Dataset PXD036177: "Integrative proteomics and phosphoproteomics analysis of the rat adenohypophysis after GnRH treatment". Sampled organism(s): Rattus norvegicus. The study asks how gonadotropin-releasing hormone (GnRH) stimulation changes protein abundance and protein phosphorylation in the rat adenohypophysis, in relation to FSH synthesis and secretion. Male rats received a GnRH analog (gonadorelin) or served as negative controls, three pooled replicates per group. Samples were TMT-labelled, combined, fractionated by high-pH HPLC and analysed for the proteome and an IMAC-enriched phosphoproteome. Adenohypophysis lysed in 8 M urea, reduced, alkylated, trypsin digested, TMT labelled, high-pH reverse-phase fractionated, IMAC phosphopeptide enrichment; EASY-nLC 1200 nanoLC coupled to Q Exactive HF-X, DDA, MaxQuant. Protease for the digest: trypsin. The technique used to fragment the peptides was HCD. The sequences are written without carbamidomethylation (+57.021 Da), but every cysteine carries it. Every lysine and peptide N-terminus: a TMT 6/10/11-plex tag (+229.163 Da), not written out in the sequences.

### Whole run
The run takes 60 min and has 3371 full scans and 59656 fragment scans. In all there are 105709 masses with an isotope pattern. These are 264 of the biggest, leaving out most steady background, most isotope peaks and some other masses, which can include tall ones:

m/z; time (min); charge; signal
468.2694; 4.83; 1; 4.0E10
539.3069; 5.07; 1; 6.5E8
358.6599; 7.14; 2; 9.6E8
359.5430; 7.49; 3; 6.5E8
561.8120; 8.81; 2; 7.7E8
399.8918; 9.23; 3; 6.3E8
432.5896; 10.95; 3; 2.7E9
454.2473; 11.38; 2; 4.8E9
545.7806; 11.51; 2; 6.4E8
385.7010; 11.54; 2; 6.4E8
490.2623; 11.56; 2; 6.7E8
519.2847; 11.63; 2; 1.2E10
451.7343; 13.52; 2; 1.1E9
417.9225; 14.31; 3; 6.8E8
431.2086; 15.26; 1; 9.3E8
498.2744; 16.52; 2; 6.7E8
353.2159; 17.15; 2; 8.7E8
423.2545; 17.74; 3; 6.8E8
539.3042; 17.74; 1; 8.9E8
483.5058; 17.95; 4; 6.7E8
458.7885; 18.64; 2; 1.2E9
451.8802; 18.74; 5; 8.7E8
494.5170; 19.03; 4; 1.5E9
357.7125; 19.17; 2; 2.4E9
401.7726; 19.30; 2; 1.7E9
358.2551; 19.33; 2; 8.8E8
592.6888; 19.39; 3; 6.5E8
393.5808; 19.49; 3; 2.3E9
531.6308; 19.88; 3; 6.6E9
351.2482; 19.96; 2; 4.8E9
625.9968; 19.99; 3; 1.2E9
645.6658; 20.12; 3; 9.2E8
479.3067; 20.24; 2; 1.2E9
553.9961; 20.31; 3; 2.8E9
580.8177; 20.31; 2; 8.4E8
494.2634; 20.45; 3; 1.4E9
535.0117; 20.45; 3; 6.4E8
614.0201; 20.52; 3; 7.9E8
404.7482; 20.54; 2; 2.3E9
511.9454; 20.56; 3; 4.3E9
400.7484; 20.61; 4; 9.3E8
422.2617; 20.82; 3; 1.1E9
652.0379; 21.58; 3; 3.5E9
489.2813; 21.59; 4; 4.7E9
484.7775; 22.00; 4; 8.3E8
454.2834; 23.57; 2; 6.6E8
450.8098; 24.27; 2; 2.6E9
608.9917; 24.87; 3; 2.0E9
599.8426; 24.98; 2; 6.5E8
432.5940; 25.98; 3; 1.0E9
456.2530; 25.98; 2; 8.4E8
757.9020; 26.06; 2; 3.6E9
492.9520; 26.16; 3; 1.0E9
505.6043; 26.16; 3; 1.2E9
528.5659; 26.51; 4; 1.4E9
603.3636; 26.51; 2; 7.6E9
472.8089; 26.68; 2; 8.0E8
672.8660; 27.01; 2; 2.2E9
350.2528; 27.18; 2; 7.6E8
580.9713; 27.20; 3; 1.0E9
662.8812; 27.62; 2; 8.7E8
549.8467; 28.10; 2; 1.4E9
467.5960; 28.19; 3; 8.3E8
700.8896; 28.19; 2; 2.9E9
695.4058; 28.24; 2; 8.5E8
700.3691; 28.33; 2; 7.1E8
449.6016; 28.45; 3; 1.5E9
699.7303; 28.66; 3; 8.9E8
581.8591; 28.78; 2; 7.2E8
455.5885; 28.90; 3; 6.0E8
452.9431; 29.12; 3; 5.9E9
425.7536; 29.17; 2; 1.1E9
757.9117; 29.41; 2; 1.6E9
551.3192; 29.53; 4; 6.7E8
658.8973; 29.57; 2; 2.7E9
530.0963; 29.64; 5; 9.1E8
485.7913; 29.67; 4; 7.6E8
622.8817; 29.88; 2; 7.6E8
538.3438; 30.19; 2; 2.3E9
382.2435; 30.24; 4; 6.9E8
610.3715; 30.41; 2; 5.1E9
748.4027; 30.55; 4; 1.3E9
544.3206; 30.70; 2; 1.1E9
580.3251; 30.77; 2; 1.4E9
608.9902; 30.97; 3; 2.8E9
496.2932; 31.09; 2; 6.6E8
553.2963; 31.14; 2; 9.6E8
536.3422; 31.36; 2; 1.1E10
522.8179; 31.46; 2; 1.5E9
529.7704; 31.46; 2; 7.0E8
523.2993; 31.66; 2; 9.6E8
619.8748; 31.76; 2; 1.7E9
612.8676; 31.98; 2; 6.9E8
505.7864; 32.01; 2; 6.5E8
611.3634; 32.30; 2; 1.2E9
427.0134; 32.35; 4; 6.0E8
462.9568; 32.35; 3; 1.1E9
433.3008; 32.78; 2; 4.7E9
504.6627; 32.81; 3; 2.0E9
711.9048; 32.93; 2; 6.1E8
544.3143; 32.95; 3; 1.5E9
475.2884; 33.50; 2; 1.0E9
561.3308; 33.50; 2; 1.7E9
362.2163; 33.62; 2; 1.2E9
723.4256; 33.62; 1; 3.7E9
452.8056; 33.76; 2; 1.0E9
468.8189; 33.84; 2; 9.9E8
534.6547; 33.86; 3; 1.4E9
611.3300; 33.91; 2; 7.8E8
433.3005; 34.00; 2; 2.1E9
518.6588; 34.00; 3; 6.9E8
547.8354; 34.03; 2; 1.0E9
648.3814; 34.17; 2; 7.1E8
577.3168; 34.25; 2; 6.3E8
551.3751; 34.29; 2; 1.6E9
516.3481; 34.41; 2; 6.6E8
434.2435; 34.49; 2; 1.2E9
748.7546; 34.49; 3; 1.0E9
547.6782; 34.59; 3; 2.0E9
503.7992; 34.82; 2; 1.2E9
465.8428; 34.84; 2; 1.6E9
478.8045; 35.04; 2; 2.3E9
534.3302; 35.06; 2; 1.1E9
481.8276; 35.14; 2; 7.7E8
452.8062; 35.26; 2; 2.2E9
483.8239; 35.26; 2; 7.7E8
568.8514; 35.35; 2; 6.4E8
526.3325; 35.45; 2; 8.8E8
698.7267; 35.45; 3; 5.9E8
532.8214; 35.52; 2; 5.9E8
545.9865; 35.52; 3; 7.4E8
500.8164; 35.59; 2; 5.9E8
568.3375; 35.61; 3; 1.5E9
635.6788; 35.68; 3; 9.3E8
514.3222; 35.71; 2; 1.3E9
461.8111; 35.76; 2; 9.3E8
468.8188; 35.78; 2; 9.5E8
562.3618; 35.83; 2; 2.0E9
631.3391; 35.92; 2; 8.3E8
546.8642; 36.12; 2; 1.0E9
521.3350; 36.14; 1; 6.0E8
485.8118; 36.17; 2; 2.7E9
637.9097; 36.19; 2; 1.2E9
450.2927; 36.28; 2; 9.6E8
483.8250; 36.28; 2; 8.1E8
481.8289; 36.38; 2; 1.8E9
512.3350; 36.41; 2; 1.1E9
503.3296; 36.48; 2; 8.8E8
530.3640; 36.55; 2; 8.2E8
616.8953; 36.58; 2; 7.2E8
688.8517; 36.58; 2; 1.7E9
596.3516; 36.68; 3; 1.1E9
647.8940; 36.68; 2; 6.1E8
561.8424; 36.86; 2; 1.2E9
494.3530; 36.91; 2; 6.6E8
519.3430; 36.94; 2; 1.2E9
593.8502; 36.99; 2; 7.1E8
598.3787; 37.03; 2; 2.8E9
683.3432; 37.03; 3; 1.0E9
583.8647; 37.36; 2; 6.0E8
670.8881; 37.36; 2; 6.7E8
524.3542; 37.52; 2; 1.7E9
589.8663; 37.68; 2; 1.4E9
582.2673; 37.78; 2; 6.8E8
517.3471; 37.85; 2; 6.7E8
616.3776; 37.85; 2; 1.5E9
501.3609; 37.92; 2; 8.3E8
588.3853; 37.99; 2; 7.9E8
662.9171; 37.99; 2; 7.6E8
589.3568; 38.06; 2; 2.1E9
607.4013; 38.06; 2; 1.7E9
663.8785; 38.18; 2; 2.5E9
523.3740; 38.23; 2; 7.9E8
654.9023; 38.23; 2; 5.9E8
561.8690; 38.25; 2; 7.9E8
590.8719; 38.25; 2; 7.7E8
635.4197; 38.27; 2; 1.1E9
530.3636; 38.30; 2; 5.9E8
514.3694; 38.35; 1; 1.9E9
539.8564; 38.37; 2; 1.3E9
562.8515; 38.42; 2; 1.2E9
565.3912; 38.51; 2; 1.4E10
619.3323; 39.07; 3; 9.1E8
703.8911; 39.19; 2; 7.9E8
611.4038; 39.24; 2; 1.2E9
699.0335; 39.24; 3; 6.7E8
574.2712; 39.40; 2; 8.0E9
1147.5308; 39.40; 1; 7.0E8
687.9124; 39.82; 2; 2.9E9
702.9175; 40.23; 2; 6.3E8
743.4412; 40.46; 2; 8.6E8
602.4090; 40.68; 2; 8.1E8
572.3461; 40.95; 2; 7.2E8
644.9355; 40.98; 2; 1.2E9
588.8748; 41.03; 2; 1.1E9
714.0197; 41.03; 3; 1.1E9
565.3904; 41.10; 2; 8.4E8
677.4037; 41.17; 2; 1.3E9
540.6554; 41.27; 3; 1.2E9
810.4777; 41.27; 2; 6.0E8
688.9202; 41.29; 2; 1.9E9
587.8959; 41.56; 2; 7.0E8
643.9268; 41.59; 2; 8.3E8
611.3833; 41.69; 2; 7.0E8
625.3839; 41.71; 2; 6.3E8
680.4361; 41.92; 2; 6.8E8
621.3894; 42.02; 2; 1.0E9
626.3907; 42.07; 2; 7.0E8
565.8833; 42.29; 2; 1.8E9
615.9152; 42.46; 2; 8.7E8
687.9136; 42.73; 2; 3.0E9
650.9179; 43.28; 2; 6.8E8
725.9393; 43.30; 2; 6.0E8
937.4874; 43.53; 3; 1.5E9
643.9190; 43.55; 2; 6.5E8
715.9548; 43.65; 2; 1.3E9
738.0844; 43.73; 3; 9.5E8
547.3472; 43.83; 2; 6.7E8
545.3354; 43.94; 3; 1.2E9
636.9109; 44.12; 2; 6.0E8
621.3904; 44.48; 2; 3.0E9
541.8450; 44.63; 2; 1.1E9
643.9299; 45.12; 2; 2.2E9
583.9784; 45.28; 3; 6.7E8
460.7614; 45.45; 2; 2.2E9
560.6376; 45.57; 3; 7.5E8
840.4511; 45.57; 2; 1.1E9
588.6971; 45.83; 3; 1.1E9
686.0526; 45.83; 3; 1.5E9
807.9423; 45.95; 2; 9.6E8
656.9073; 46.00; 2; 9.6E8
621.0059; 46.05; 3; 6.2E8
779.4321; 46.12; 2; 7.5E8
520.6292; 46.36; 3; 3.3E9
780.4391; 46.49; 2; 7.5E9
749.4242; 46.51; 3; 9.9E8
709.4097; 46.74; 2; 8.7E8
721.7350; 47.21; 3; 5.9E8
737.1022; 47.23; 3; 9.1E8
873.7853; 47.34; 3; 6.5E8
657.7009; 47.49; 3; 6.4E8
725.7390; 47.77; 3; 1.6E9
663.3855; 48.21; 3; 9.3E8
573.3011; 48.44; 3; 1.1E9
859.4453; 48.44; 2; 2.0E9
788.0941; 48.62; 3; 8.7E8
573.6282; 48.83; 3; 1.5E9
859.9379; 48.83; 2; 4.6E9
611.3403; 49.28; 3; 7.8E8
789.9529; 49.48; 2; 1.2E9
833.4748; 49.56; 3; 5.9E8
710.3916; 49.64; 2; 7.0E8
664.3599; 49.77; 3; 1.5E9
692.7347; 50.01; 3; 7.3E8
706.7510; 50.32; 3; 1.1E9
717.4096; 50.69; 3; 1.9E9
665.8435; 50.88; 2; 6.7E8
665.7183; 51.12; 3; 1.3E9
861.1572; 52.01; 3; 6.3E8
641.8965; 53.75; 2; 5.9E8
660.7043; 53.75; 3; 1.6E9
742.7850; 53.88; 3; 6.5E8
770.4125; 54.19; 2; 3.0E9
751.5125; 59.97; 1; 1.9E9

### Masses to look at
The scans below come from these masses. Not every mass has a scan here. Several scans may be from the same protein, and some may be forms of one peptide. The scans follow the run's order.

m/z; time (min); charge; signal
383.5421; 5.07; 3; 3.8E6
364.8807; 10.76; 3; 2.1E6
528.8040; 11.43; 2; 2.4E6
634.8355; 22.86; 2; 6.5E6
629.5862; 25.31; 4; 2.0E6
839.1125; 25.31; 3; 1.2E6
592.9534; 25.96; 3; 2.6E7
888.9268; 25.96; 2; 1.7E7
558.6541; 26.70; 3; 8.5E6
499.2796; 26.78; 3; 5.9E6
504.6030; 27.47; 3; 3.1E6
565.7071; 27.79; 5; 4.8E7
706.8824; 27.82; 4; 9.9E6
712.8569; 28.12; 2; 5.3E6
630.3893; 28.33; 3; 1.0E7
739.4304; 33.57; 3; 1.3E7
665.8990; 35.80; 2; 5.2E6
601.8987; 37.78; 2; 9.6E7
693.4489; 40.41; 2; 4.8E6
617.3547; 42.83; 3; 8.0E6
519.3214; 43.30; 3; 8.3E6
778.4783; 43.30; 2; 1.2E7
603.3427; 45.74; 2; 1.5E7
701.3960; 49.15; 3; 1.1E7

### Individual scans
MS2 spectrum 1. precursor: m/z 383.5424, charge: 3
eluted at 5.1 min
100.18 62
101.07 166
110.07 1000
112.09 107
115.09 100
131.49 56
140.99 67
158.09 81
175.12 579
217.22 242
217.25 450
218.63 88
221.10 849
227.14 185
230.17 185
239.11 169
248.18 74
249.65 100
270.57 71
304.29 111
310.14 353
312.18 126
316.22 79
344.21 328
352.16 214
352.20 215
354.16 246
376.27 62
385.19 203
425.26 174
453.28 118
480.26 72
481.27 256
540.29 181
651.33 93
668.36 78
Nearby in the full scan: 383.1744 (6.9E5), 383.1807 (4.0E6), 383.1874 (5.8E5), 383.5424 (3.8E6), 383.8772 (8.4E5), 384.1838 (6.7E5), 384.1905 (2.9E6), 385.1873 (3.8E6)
Candidates:
#1 NHQDLHR, confident, 99%
Protein: Protein FAM107B (Fam107b, Q5U4F3)
Peaks accounted for:
* 101.07 = immonium Q
* 110.07 = immonium H
* 112.09 = immonium R-NH3
* 158.09 = y1-NH3
* 175.12 = y1
* 230.17 = tag ion
* 312.18 = y2
* 316.22 = a1
* 344.21 = b1
* 425.26 = y3
* 453.28 = a2
* 481.27 = b2
* 540.29 = y4
* 651.33 = y5-NH3

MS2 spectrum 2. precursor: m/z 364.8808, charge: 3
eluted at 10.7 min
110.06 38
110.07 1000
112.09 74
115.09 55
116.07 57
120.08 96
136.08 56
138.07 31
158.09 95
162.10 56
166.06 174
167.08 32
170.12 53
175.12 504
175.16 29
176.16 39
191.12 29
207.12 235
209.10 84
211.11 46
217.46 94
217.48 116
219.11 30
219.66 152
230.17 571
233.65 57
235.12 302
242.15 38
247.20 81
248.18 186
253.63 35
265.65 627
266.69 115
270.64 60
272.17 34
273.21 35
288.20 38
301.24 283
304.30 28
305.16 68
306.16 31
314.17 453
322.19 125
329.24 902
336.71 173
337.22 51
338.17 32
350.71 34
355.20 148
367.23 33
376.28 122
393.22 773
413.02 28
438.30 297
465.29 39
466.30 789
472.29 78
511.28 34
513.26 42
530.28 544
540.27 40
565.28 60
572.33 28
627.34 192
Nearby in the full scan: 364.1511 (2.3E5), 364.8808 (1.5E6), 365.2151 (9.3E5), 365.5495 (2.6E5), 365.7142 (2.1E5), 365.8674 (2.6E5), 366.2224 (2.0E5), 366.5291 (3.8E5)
Candidates:
#1 VHPHAFR, confident, 99%
Protein: Reticulon-4 receptor (Rtn4r, Q99M75)
Peaks accounted for:
* 110.07 = immonium H
* 112.09 = immonium R-NH3
* 120.08 = immonium F
* 158.09 = y1-NH3
* 175.12 = y1
* 191.12 = internal AF-CO
* 207.12 = internal HP-CO
* 209.10 = internal HA
* 219.11 = internal AF
* 230.17 = tag ion
* 233.65 = b2^2
* 235.12 = internal HP
* 265.65 = y4^2
* 301.24 = a1
* 305.16 = y2-NH3
* 306.16 = internal PHA
* 314.17 = y5^2
* 322.19 = y2
* 329.24 = b1
* 350.71 = b4^2
* 393.22 = y3
* 438.30 = a2
* 466.30 = b2
* 513.26 = y4-NH3
* 530.28 = y4
* 627.34 = y5

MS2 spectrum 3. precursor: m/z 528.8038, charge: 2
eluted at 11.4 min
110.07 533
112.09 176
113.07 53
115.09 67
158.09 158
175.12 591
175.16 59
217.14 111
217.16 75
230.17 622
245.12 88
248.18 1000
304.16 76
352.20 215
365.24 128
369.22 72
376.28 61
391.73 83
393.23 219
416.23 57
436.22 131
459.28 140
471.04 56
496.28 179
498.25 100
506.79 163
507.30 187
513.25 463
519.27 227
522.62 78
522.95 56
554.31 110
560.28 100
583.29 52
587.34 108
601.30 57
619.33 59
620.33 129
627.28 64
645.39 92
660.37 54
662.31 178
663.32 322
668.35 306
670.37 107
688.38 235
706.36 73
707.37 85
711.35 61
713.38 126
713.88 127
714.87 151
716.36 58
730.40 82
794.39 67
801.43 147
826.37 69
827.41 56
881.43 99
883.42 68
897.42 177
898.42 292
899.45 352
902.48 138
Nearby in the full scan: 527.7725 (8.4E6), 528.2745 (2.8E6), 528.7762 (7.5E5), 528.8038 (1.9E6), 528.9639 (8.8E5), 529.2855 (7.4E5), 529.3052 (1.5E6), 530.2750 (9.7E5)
Candidates:
#1 GNVSTPPR, fairly confident, 90%
Protein: Juxtaposed with another zinc finger protein 1 (Jazf1, D3ZA80)
Peaks accounted for:
* 112.09 = immonium R-NH3
* 158.09 = y1-NH3
* 175.12 = y1
* 230.17 = tag ion
* 352.20 = y3-NH3
* 369.22 = y3
* 587.34 = b4
* 670.37 = b5-H2O
* 688.38 = b5

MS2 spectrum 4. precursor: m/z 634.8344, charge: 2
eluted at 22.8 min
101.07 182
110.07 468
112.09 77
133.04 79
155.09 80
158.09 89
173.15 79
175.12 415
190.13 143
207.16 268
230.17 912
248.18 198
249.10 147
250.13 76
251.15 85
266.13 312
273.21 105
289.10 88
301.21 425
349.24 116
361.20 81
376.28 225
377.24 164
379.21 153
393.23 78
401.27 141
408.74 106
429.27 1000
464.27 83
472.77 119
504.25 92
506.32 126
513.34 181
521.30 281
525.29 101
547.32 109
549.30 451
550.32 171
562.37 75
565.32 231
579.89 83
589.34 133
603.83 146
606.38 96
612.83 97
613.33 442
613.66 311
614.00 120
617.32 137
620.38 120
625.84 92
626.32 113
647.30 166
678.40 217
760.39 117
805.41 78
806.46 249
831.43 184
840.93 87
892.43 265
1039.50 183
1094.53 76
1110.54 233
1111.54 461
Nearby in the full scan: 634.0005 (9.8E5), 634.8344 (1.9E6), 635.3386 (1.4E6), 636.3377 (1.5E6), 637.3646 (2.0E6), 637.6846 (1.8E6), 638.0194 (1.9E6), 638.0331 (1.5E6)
Candidates:
#1 FSTIQCQR, confident, 99%
Protein: Myosin phosphatase Rho interacting protein (Mprip, A0A8I6A006)
Peaks accounted for:
* 101.07 = immonium Q
* 112.09 = immonium R-NH3
* 133.04 = immonium C(cam)
* 158.09 = y1-NH3
* 175.12 = y1
* 230.17 = tag ion
* 349.24 = a1
* 377.24 = b1
* 464.27 = b2
* 547.32 = b3-H2O
* 565.32 = b3
* 625.84 = prec-H2O^2
* 626.32 = prec-NH3^2
* 678.40 = b4
* 805.41 = y6
* 806.46 = b5
* 892.43 = y7
* 1094.53 = b7

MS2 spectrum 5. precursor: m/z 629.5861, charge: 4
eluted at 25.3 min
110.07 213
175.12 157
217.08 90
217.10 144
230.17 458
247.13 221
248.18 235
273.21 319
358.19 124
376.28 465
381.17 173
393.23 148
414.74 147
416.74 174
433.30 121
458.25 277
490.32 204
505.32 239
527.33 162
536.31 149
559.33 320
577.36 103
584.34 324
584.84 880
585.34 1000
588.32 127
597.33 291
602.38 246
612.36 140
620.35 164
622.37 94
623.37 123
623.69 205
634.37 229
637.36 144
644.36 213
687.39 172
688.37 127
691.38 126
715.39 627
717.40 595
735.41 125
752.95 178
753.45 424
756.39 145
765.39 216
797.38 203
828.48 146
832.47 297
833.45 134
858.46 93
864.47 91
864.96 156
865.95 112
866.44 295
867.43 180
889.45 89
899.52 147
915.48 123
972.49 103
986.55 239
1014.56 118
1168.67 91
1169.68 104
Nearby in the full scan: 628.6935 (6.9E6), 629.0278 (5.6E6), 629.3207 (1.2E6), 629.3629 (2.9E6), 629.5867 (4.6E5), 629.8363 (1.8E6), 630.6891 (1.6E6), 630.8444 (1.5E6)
Candidates:
#1 AASGGAALASPGPGSGSGTPTGSGGK, fairly confident, 90%
Protein: Ras-interacting protein 1 (Rasip1, A0A8L2QHS0)
Peaks accounted for:
* 230.17 = tag ion
* 273.21 = a1
* 376.28 = y1
* 416.74 = y7^2
* 433.30 = y2
* 490.32 = y3
* 577.36 = y4
* 634.37 = y5
* 644.36 = b6
* 715.39 = b7
* 756.39 = y16-H2O^2
* 765.39 = y16^2
* 828.48 = b8
* 832.47 = y7
* 899.52 = b9
* 986.55 = b10

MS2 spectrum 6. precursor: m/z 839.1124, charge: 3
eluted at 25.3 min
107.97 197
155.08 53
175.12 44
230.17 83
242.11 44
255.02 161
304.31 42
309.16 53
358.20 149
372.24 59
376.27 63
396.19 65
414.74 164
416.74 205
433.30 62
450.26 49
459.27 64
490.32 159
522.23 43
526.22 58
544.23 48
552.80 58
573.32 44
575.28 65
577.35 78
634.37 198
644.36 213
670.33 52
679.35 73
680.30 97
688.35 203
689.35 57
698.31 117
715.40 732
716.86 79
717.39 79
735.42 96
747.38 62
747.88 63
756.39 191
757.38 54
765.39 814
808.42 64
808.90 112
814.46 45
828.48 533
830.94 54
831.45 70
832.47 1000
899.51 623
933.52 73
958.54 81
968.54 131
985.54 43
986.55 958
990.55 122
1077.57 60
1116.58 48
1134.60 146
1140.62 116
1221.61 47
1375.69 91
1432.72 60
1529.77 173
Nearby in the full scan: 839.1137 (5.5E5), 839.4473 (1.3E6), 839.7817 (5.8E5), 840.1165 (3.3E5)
The same neutral mass as scan 5, at another charge and at about the same time. Recurring here: scan 5's y1, y2, y3, y4, y5, y7, y7^2 and y16^2.
Candidates:
#1 AASGGAALASPGPGSGSGTPTGSGGK, confident, 99%
Protein: Ras-interacting protein 1 (Rasip1, A0A8L2QHS0)
Peaks accounted for:
* 155.08 = internal PG
* 230.17 = tag ion
* 242.11 = internal SPG
* 309.16 = internal PGPG
* 372.24 = b2
* 376.27 = y1
* 396.19 = internal PGPGS
* 416.74 = y7^2
* 433.30 = y2
* 459.27 = b3
* 490.32 = y3
* 573.32 = b5
* 577.35 = y4
* 634.37 = y5
* 644.36 = b6
* 679.35 = y14-H2O^2
* 688.35 = y14^2
* 715.40 = b7
* 716.86 = y15^2
* 735.42 = y6
* 756.39 = y16-H2O^2
* 765.39 = y16^2
* 808.90 = y17^2
* 814.46 = y7-H2O
* 828.48 = b8
* 832.47 = y7
* 899.51 = b9
* 933.52 = y8
* 968.54 = b10-H2O
* 986.55 = b10
* 990.55 = y9
* 1077.57 = y10
* 1116.58 = y11-H2O
* 1134.60 = y11
* 1140.62 = b12
* 1221.61 = y12
* 1375.69 = y14
* 1432.72 = y15
* 1529.77 = y16

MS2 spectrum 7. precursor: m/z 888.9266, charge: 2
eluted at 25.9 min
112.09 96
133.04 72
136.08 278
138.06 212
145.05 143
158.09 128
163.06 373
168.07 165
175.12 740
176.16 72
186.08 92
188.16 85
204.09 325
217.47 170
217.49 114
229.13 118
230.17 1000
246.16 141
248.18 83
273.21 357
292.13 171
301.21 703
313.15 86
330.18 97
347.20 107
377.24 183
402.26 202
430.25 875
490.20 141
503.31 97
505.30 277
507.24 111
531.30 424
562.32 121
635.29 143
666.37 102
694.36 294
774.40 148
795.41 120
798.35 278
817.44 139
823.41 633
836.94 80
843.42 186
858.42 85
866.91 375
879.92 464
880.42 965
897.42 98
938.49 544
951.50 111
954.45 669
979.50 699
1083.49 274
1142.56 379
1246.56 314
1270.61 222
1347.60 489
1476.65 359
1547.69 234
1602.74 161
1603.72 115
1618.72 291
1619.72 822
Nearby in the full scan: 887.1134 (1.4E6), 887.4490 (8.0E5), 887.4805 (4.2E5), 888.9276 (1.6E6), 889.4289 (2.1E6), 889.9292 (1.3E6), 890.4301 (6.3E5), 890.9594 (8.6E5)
Candidates:
#1 AETYEGVYQCTAR, confident, 99%
Protein: Neuronal cell adhesion molecule (Nrcam, P97686)
Peaks accounted for:
* 112.09 = immonium R-NH3
* 133.04 = immonium C(cam)
* 136.08 = immonium Y
* 158.09 = y1-NH3
* 175.12 = y1
* 229.13 = y2-NH3
* 230.17 = tag ion
* 246.16 = y2
* 273.21 = a1
* 292.13 = internal YQ
* 301.21 = b1
* 330.18 = y3-NH3
* 347.20 = y3
* 402.26 = a2
* 430.25 = b2
* 503.31 = a3
* 507.24 = y4
* 531.30 = b3
* 635.29 = y5
* 666.37 = a4
* 694.36 = b4
* 795.41 = a5
* 798.35 = y6
* 823.41 = b5
* 879.92 = prec-H2O^2
* 880.42 = b6
* 897.42 = y7
* 951.50 = a7
* 954.45 = y8
* 979.50 = b7
* 1083.49 = y9
* 1142.56 = b8
* 1246.56 = y10
* 1270.61 = b9
* 1347.60 = y11
* 1476.65 = y12
* 1602.74 = b12

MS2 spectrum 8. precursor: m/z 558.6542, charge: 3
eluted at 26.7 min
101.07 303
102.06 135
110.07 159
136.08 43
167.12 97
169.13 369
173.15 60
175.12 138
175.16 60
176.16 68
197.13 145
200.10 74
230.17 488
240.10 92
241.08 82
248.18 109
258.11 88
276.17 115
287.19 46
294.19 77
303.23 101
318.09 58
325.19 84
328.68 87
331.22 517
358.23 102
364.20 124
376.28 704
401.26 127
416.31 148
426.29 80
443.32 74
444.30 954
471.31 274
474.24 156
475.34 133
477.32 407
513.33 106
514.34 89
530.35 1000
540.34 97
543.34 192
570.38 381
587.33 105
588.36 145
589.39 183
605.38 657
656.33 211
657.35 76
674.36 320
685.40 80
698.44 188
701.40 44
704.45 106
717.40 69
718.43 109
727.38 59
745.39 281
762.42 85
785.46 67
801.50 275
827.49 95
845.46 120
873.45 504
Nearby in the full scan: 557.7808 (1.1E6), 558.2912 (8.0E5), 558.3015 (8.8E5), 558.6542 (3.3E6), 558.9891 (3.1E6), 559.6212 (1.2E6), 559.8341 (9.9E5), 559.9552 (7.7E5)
Candidates:
#1 EDLSAQPVQTK, confident, 99%
Protein: Tight junction protein ZO-1 (Tjp1, A0A0G2K2P5)
Peaks accounted for:
* 101.07 = immonium Q
* 102.06 = immonium E
* 230.17 = tag ion
* 294.19 = y3-H2O^2
* 325.19 = internal QPV
* 331.22 = a1
* 376.28 = y1
* 401.26 = y5^2
* 474.24 = b2
* 477.32 = y2
* 587.33 = b3
* 588.36 = y3-NH3
* 605.38 = y3
* 674.36 = b4
* 704.45 = y4
* 717.40 = a5
* 727.38 = b5-H2O
* 745.39 = b5
* 801.50 = y5
* 845.46 = a6
* 873.45 = b6

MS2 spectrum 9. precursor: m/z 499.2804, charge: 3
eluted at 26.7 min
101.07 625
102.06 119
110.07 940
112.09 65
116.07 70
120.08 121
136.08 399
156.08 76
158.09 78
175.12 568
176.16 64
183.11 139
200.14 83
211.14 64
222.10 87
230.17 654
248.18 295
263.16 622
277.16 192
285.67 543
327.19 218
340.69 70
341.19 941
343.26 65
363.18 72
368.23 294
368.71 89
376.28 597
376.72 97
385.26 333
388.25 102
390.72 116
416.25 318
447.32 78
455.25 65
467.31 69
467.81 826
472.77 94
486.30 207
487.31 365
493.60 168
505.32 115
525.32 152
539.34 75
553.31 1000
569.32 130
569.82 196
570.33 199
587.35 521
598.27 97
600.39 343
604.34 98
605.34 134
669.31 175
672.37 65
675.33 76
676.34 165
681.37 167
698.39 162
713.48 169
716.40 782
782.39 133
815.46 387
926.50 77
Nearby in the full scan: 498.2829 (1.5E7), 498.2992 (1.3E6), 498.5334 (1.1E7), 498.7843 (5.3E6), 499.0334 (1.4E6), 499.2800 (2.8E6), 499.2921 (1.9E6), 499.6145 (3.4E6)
Candidates:
#1 WHQVETTPLR, confident, 99%
Protein: Myosin phosphatase Rho interacting protein (Mprip, A0A8I6A006)
Peaks accounted for:
* 101.07 = immonium Q
* 102.06 = immonium E
* 110.07 = immonium H
* 112.09 = immonium R-NH3
* 158.09 = y1-NH3
* 175.12 = y1
* 211.14 = internal PL
* 230.17 = tag ion
* 277.16 = b2^2
* 341.19 = b3^2
* 368.23 = y3-NH3
* 385.26 = y3
* 390.72 = b4^2
* 416.25 = b1
* 455.25 = b5^2
* 486.30 = y4
* 493.60 = prec-NH3^3
* 525.32 = a2
* 553.31 = b2
* 570.33 = y5-NH3
* 587.35 = y5
* 681.37 = b3
* 698.39 = y6-H2O
* 716.40 = y6
* 815.46 = y7
* 926.50 = y8-NH3
Likely co-fragmented peptide: GTVIIIANHGDR [z=3] - b3 487.31, y5 598.27, b4 600.39, y6 669.31, b5 713.48

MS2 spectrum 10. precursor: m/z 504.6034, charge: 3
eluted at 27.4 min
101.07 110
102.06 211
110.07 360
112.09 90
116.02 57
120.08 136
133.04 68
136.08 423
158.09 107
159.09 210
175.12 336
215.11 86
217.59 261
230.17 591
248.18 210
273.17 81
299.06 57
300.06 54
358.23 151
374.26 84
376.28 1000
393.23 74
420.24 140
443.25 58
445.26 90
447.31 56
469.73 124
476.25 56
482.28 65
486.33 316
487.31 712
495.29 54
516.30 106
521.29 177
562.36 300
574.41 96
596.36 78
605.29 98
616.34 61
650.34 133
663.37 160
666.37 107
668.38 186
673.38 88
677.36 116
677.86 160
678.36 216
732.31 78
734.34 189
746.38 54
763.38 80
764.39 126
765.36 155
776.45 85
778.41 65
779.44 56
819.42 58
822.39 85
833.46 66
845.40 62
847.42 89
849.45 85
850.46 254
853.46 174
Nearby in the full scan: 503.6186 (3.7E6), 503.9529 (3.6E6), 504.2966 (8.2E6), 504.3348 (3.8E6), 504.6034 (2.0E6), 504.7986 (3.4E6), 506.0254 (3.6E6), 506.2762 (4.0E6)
Candidates:
#1 QYEDGQWK, confident, 99%
Protein: Myosin phosphatase Rho interacting protein (Mprip, A0A8I6A006)
Peaks accounted for:
* 101.07 = immonium Q
* 102.06 = immonium E
* 136.08 = immonium Y
* 159.09 = immonium W
* 230.17 = tag ion
* 273.17 = y2-NH3^2
* 358.23 = b1
* 376.28 = y1
* 521.29 = b2
* 562.36 = y2
* 650.34 = b3
* 673.38 = y3-NH3
* 765.36 = b4
* 822.39 = b5

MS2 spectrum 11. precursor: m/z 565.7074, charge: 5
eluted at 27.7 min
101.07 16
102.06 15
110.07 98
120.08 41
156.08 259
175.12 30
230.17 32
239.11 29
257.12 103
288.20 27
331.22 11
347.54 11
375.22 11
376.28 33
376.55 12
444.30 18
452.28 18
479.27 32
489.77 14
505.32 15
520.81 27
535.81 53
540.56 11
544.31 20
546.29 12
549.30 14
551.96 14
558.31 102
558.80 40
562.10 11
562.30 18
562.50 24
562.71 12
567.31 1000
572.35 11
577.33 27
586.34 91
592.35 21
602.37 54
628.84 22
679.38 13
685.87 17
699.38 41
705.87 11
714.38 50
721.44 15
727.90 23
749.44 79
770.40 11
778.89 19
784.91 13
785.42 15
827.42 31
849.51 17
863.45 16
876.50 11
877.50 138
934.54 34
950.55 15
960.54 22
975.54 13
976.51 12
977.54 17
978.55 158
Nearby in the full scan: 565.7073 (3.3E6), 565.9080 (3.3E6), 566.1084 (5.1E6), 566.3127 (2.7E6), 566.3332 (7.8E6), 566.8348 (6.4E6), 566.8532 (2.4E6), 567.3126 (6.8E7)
Candidates:
#1 ERPPTFLTPEGNESHKEELR, confident, 99%
Protein: Neuronal cell adhesion molecule (Nrcam, P97686)
Peaks accounted for:
* 102.06 = immonium E
* 110.07 = immonium H
* 120.08 = immonium F
* 175.12 = y1
* 230.17 = tag ion
* 288.20 = y2
* 331.22 = a1
* 347.54 = y6^3
* 376.55 = y7^3
* 452.28 = y5^2
* 479.27 = b6^2
* 520.81 = y6^2
* 535.81 = b7^2
* 546.29 = y4
* 551.96 = y12^3
* 562.10 = prec-H2O^5
* 562.30 = prec-NH3^5
* 562.50 = prec-NH3^5 M+1
* 562.71 = prec-NH3^5 M+2
* 577.33 = b8-H2O^2
* 586.34 = b8^2
* 628.84 = y8^2
* 685.87 = y9^2
* 699.38 = b10^2
* 705.87 = y10-NH3^2
* 714.38 = y10^2
* 727.90 = b11^2
* 770.40 = y11-NH3^2
* 778.89 = y11^2
* 784.91 = b12^2
* 785.42 = b12^2 M+1
* 827.42 = y12^2

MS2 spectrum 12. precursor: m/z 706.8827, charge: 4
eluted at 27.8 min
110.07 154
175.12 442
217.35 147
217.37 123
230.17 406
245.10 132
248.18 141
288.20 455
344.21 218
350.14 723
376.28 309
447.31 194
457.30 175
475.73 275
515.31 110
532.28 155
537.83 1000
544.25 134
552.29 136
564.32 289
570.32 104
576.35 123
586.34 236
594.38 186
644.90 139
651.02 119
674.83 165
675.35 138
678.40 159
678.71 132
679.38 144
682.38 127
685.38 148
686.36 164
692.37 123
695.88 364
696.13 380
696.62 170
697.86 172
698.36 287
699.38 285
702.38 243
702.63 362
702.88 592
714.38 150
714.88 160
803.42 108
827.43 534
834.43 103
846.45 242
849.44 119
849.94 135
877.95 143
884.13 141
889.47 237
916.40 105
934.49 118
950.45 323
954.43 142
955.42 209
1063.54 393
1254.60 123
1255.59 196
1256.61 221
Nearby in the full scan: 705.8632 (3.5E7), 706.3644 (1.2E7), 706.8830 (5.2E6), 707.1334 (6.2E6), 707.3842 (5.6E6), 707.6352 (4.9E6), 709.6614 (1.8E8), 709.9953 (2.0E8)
Same neutral mass as scan 11, in a different charge state and at about the same time. The peaks in common include scan 11's b8^2, b10^2, y1, y2, y10^2 and y12^2.
Candidates:
#1 ERPPTFLTPEGNESHKEELR, fairly confident, 90%
Protein: Neuronal cell adhesion molecule (Nrcam, P97686)
Peaks accounted for:
* 110.07 = immonium H
* 175.12 = y1
* 230.17 = tag ion
* 288.20 = y2
* 515.31 = b2
* 564.32 = y7^2
* 586.34 = b8^2
* 699.38 = b10^2
* 702.38 = prec-H2O^4
* 702.63 = prec-NH3^4
* 702.88 = prec-NH3^4 M+1
* 714.38 = y10^2
* 714.88 = y10^2 M+1
* 803.42 = b17^3
* 827.43 = y12^2
* 846.45 = b18^3
* 849.44 = b13^2
* 849.94 = b13^2 M+1
* 877.95 = y13^2
* 884.13 = b19^3
* 934.49 = y14^2

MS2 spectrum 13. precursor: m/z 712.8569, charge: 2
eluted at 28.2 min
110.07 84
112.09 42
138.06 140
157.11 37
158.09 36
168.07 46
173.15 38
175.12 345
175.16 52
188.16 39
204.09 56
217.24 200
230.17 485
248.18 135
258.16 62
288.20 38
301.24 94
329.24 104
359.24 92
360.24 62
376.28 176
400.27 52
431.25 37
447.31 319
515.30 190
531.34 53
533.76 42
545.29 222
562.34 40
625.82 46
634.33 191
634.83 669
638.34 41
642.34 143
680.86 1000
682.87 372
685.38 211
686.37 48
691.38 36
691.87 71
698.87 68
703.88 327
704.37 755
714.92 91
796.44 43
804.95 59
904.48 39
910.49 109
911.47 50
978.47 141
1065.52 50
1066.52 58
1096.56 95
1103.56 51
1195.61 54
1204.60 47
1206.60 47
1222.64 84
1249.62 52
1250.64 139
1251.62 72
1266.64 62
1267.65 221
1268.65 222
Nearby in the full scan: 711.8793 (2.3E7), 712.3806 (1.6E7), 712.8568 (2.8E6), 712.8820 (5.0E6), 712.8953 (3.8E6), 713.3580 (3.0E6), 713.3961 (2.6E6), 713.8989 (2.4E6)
Candidates:
#1 STLWQEEM(+15.99)R, fairly confident, 90%
Protein: Myosin phosphatase Rho interacting protein (Mprip, A0A8I6A006)
Peaks accounted for:
* 112.09 = immonium R-NH3
* 157.11 = y1-H2O
* 158.09 = y1-NH3
* 175.12 = y1
* 230.17 = tag ion
* 258.16 = y2-CH4SO
* 531.34 = b3
* 1103.56 = b7
Likely co-fragmented peptide: VADNSFDAK [z=2] - y1 376.28, b2 400.27, y2 447.31, b3 515.30, y3 562.34, y5 796.44, b7 978.47

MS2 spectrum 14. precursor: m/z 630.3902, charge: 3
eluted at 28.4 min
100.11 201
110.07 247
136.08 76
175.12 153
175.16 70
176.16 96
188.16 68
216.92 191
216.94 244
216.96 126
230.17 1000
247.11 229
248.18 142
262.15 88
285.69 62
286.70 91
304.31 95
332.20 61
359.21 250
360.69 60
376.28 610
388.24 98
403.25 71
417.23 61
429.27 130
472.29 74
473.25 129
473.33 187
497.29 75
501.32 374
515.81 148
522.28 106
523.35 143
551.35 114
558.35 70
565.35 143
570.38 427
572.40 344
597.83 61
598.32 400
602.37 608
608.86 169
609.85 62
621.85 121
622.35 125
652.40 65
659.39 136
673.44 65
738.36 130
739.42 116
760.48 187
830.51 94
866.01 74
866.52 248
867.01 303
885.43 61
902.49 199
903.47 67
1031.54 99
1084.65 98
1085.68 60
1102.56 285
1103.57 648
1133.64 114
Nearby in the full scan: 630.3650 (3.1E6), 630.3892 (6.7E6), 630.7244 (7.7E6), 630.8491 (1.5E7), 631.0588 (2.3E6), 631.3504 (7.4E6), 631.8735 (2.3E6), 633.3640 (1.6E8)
Candidates:
#1 MSKPGAVSTPVK, confident, 99%
Protein: Tight junction protein ZO-1 (Tjp1, A0A0G2K2P5)
Peaks accounted for:
* 230.17 = tag ion
* 286.70 = y3^2
* 376.28 = y1
* 403.25 = b3^2
* 515.81 = b6^2
* 565.35 = b7^2
* 572.40 = y3
* 608.86 = b8^2
* 659.39 = b9^2
* 673.44 = y4
* 760.48 = y5
* 1084.65 = y9

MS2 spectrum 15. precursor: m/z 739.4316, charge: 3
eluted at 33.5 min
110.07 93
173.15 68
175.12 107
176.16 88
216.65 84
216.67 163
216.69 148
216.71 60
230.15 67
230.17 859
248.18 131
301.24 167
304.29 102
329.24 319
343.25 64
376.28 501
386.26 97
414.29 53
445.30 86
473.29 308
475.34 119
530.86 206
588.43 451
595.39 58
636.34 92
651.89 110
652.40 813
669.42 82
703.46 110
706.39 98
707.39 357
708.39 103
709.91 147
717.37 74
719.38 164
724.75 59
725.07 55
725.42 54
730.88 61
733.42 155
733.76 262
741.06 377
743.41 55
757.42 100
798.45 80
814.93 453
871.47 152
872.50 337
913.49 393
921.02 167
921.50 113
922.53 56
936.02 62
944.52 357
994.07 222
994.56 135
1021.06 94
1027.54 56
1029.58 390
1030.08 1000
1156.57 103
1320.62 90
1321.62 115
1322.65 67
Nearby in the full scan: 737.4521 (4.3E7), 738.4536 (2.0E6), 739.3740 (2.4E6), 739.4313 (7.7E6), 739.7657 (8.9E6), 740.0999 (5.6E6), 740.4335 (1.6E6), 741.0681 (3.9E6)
Candidates:
#1 VGSPVEDNEKDLVK, confident, 99%
Protein: 26S proteasome non-ATPase regulatory subunit 4 (Psmd4, A6K2U1)
Peaks accounted for:
* 230.17 = tag ion
* 301.24 = a1
* 329.24 = b1
* 376.28 = y1
* 386.26 = b2
* 445.30 = a3
* 473.29 = b3
* 475.34 = y2
* 530.86 = y5^2
* 588.43 = y3
* 595.39 = y6^2
* 652.40 = y7^2
* 669.42 = b5
* 703.46 = y4
* 709.91 = y8^2
* 733.42 = prec-H2O^3
* 733.76 = prec-NH3^3
* 757.42 = b10^2
* 798.45 = b6
* 814.93 = b11^2
* 871.47 = b12^2
* 872.50 = y11^2
* 913.49 = b7
* 921.02 = b13^2
* 936.02 = y13-NH3^2
* 944.52 = y13^2
* 1027.54 = b8
* 1156.57 = b9

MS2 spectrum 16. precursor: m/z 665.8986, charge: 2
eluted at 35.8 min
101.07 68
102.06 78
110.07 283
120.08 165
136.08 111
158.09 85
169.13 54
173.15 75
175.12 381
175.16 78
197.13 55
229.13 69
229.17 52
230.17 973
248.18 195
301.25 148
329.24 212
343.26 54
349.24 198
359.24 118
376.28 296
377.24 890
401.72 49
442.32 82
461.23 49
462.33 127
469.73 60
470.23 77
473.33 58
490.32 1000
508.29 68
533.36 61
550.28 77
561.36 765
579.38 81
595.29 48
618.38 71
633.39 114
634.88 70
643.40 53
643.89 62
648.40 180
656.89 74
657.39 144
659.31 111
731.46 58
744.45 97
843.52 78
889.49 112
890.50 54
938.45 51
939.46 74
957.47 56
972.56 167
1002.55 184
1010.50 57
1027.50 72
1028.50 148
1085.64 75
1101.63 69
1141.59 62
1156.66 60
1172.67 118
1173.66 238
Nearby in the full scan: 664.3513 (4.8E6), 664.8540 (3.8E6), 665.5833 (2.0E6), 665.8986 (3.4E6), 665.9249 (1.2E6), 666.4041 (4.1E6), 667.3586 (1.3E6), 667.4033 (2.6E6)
Candidates:
#1 VLNSTVELAR, confident, 99%
Protein: non-specific serine/threonine protein kinase (Nek1, D3ZB99)
Peaks accounted for:
* 102.06 = immonium E
* 158.09 = y1-NH3
* 175.12 = y1
* 229.13 = y2-NH3
* 230.17 = tag ion
* 301.25 = a1
* 329.24 = b1
* 359.24 = y3
* 442.32 = b2
* 643.40 = b4
* 656.89 = prec-H2O^2
* 657.39 = prec-NH3^2
* 744.45 = b5
* 843.52 = b6
* 889.49 = y8
* 972.56 = b7
* 1002.55 = y9
* 1085.64 = b8
* 1156.66 = b9

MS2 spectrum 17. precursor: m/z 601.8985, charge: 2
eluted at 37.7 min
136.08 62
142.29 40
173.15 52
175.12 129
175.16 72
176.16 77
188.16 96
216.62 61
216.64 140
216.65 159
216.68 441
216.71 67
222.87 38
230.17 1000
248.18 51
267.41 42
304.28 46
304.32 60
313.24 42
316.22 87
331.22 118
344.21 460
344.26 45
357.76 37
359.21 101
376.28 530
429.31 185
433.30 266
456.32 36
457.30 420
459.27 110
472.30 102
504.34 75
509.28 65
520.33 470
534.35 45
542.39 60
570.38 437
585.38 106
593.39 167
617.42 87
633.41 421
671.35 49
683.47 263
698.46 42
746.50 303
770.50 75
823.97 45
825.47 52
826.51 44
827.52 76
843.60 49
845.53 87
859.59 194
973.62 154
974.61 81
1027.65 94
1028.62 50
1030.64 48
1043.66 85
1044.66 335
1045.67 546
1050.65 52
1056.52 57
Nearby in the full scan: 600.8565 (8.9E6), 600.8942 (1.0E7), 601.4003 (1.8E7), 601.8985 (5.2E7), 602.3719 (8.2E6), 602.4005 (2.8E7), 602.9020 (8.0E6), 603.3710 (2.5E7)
Candidates:
#1 NLLLSGK, fairly confident, 90%
#2 NLILSGK, doubtful, 5%
The sequence fits with Ile and with Leu.
Protein: Sideroflexin-3 (Sfxn3, Q9JHY2)
Fragments explained for the leading candidate:
* 230.17 = tag ion
* 316.22 = a1
* 344.21 = b1
* 376.28 = y1
* 429.31 = a2
* 433.30 = y2
* 457.30 = b2
* 520.33 = y3
* 542.39 = a3
* 570.38 = b3
* 633.41 = y4
* 683.47 = b4
* 746.50 = y5
* 770.50 = b5
* 827.52 = b6
* 859.59 = y6

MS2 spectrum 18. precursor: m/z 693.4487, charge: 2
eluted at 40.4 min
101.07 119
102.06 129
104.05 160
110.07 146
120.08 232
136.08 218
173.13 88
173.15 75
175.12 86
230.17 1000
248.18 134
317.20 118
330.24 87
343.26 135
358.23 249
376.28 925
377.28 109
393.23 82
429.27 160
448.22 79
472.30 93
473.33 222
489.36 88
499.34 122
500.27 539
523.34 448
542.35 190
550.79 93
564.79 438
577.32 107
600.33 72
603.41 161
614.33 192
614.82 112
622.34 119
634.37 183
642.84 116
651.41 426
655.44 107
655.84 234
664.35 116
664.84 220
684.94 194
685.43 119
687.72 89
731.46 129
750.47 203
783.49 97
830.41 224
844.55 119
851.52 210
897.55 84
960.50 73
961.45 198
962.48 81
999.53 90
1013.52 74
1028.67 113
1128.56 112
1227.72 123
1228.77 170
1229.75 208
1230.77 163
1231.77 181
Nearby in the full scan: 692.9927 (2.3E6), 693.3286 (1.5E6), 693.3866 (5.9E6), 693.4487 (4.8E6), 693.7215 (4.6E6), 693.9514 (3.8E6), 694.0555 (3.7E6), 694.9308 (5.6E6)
Candidates:
#1 QALLQNLK, confident, 99%
Protein: Myosin phosphatase Rho interacting protein (Mprip, A0A8I6A006)
Peaks accounted for:
* 101.07 = immonium Q
* 230.17 = tag ion
* 330.24 = a1
* 358.23 = b1
* 376.28 = y1
* 429.27 = b2
* 489.36 = y2
* 542.35 = b3
* 603.41 = y3
* 655.44 = b4
* 684.94 = prec-NH3^2
* 731.46 = y4
* 783.49 = b5
* 844.55 = y5
* 897.55 = b6
* 1028.67 = y7

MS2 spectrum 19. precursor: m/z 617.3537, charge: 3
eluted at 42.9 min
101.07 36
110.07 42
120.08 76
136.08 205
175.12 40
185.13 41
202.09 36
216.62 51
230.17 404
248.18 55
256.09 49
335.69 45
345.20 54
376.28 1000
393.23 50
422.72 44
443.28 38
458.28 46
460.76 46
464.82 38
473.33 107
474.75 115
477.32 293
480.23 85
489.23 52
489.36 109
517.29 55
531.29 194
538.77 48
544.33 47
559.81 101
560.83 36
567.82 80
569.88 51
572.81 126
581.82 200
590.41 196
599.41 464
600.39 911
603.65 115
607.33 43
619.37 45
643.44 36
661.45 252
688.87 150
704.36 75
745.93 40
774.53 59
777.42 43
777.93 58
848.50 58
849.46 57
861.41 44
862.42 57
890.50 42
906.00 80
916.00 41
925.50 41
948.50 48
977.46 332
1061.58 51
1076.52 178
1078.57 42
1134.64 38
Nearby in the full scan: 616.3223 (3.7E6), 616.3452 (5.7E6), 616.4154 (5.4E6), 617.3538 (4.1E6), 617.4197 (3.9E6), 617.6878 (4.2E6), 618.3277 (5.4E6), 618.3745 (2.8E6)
Candidates:
#1 VNTCGTDVIALTK, confident, 99%
Protein: BLOC-1-related complex subunit 7 (Borcs7, A6JHN6)
Peaks accounted for:
* 230.17 = tag ion
* 376.28 = y1
* 443.28 = b2
* 477.32 = y2
* 544.33 = b3
* 590.41 = y3
* 643.44 = y4-H2O
* 661.45 = y4
* 704.36 = b4
* 774.53 = y5
* 862.42 = b6
* 977.46 = b7
* 1076.52 = b8

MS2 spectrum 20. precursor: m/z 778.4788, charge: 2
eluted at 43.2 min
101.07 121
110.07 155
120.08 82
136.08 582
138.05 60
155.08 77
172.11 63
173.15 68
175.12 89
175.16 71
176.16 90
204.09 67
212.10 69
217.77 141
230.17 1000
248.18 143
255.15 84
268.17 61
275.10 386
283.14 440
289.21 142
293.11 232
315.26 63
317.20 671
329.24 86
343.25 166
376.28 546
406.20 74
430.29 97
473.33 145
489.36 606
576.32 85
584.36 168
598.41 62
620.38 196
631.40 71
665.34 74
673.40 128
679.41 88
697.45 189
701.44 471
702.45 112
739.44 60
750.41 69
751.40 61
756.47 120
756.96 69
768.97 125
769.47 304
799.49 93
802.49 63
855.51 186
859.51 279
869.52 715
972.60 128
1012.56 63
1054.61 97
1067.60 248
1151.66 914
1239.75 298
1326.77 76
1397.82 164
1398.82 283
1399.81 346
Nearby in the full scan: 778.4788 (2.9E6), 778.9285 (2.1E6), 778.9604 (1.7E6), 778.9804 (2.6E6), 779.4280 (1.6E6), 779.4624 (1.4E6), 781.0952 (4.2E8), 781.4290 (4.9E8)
Candidates:
#1 SPGLLGTPDLK, confident, 99%
Protein: Myosin phosphatase Rho interacting protein (Mprip, A0A8I6A006)
Peaks accounted for:
* 230.17 = tag ion
* 268.17 = internal PGL
* 289.21 = a1
* 317.20 = b1
* 376.28 = y1
* 489.36 = y2
* 584.36 = b4
* 620.38 = y10^2
* 697.45 = b5
* 701.44 = y4
* 769.47 = prec-H2O^2
* 802.49 = y5
* 855.51 = b7
* 859.51 = y6
* 972.60 = y7
* 1067.60 = b9
* 1239.75 = y10

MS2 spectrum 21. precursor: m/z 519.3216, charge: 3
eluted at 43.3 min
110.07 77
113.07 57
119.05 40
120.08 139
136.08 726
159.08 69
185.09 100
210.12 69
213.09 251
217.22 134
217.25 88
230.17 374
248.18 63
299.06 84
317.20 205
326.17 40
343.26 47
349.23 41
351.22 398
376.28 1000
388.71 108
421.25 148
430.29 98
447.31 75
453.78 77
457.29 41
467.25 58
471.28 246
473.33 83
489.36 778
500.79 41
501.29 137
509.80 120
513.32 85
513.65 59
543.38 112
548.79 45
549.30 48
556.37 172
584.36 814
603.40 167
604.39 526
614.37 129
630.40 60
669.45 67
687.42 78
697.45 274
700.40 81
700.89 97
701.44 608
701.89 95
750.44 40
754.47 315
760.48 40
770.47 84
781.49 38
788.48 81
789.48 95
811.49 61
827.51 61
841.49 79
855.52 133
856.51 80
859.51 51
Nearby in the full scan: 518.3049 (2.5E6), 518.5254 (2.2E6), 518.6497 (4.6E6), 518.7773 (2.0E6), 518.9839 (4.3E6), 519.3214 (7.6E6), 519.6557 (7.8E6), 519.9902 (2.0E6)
Same neutral mass as scan 20, in a different charge state and at about the same time. Recurring here: that scan's b1, b4, b5, b7, y1, y2, y4 and y6.
Candidates:
#1 SPGLLGTPDLK, confident, 99%
Protein: Myosin phosphatase Rho interacting protein (Mprip, A0A8I6A006)
Peaks accounted for:
* 159.08 = internal GT
* 185.09 = internal PD-CO
* 213.09 = internal PD
* 230.17 = tag ion
* 317.20 = b1
* 326.17 = internal PDL
* 351.22 = y4^2
* 376.28 = y1
* 421.25 = y6-H2O^2
* 471.28 = b3
* 489.36 = y2
* 513.32 = prec-H2O^3
* 513.65 = prec-NH3^3
* 556.37 = a4
* 584.36 = b4
* 604.39 = y3
* 669.45 = a5
* 697.45 = b5
* 701.44 = y4
* 754.47 = b6
* 841.49 = y6-H2O
* 855.52 = b7
* 859.51 = y6

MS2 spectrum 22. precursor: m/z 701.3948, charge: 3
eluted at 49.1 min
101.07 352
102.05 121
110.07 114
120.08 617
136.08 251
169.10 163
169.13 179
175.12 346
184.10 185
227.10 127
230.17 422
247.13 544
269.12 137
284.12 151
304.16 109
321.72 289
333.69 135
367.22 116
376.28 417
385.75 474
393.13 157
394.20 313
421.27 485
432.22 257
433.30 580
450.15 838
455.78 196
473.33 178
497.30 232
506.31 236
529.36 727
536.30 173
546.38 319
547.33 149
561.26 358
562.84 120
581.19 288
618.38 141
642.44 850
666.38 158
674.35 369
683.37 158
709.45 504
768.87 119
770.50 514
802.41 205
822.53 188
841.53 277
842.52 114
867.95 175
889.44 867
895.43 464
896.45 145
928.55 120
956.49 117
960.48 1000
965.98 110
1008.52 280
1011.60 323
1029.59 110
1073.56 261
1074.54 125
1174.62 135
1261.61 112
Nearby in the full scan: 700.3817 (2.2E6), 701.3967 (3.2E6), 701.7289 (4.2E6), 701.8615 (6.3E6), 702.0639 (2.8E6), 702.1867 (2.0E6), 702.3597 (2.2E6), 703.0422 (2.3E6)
Candidates:
#1 VSLLQASTLASQLEQER, confident, 99%
Protein: Myosin phosphatase Rho interacting protein (Mprip, A0A8I6A006)
Peaks accounted for:
* 101.07 = immonium Q
* 102.05 = immonium E
* 175.12 = y1
* 230.17 = tag ion
* 304.16 = y2
* 432.22 = y3
* 529.36 = b3
* 561.26 = y4
* 642.44 = b4
* 674.35 = y5
* 770.50 = b5
* 802.41 = y6
* 841.53 = b6
* 889.44 = y7
* 928.55 = b7
* 960.48 = y8
* 1011.60 = b8-H2O
* 1073.56 = y9
* 1174.62 = y10

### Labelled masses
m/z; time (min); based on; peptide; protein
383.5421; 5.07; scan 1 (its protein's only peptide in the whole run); NHQDLHR; Fam107b (rests on one peptide)
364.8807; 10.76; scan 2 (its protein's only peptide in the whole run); VHPHAFR; Rtn4r (rests on one peptide)
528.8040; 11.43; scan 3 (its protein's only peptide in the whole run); GNVSTPPR; Jazf1 (rests on one peptide)
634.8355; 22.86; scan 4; FSTIQCQR; Mprip
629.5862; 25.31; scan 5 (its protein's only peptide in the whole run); AASGGAALASPGPGSGSGTPTGSGGK; Rasip1 (rests on one peptide)
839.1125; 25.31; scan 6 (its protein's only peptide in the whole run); AASGGAALASPGPGSGSGTPTGSGGK; Rasip1 (rests on one peptide)
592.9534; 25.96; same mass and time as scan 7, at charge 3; AETYEGVYQCTAR; Nrcam
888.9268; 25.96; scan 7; AETYEGVYQCTAR; Nrcam
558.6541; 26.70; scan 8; EDLSAQPVQTK; Tjp1
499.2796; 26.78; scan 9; WHQVETTPLR; Mprip
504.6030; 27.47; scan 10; QYEDGQWK; Mprip
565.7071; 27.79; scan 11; ERPPTFLTPEGNESHKEELR; Nrcam
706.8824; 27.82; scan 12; ERPPTFLTPEGNESHKEELR; Nrcam
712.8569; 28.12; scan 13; STLWQEEM(+15.99)R; Mprip
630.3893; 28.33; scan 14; MSKPGAVSTPVK; Tjp1
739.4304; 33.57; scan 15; VGSPVEDNEKDLVK; Psmd4
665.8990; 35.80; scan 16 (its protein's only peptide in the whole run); VLNSTVELAR; Nek1 (rests on one peptide)
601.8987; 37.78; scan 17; NLLLSGK; Sfxn3
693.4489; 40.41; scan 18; QALLQNLK; Mprip
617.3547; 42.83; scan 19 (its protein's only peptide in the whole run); VNTCGTDVIALTK; Borcs7 (rests on one peptide)
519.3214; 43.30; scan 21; SPGLLGTPDLK; Mprip
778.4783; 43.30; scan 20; SPGLLGTPDLK; Mprip
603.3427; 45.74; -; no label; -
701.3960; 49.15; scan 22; VSLLQASTLASQLEQER; Mprip

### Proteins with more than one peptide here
- Scans 4, 9, 10, 13, 18, 20, 21 and 22: 7 peptides of Myosin phosphatase Rho interacting protein (Mprip, A0A8I6A006). These scans cover residues 207-215, 401-408, 621-631, 643-652, 919-926, 1204-1211 and 1315-1331 of its 2296 residues.
- Scans 7, 11 and 12: 2 peptides of Neuronal cell adhesion molecule (Nrcam, P97686). These scans cover residues 114-126 and 265-284 of its 1214 residues.
- Scans 8 and 14: 2 peptides of Tight junction protein ZO-1 (Tjp1, A0A0G2K2P5). These scans cover residues 346-357 and 619-629 of its 1765 residues.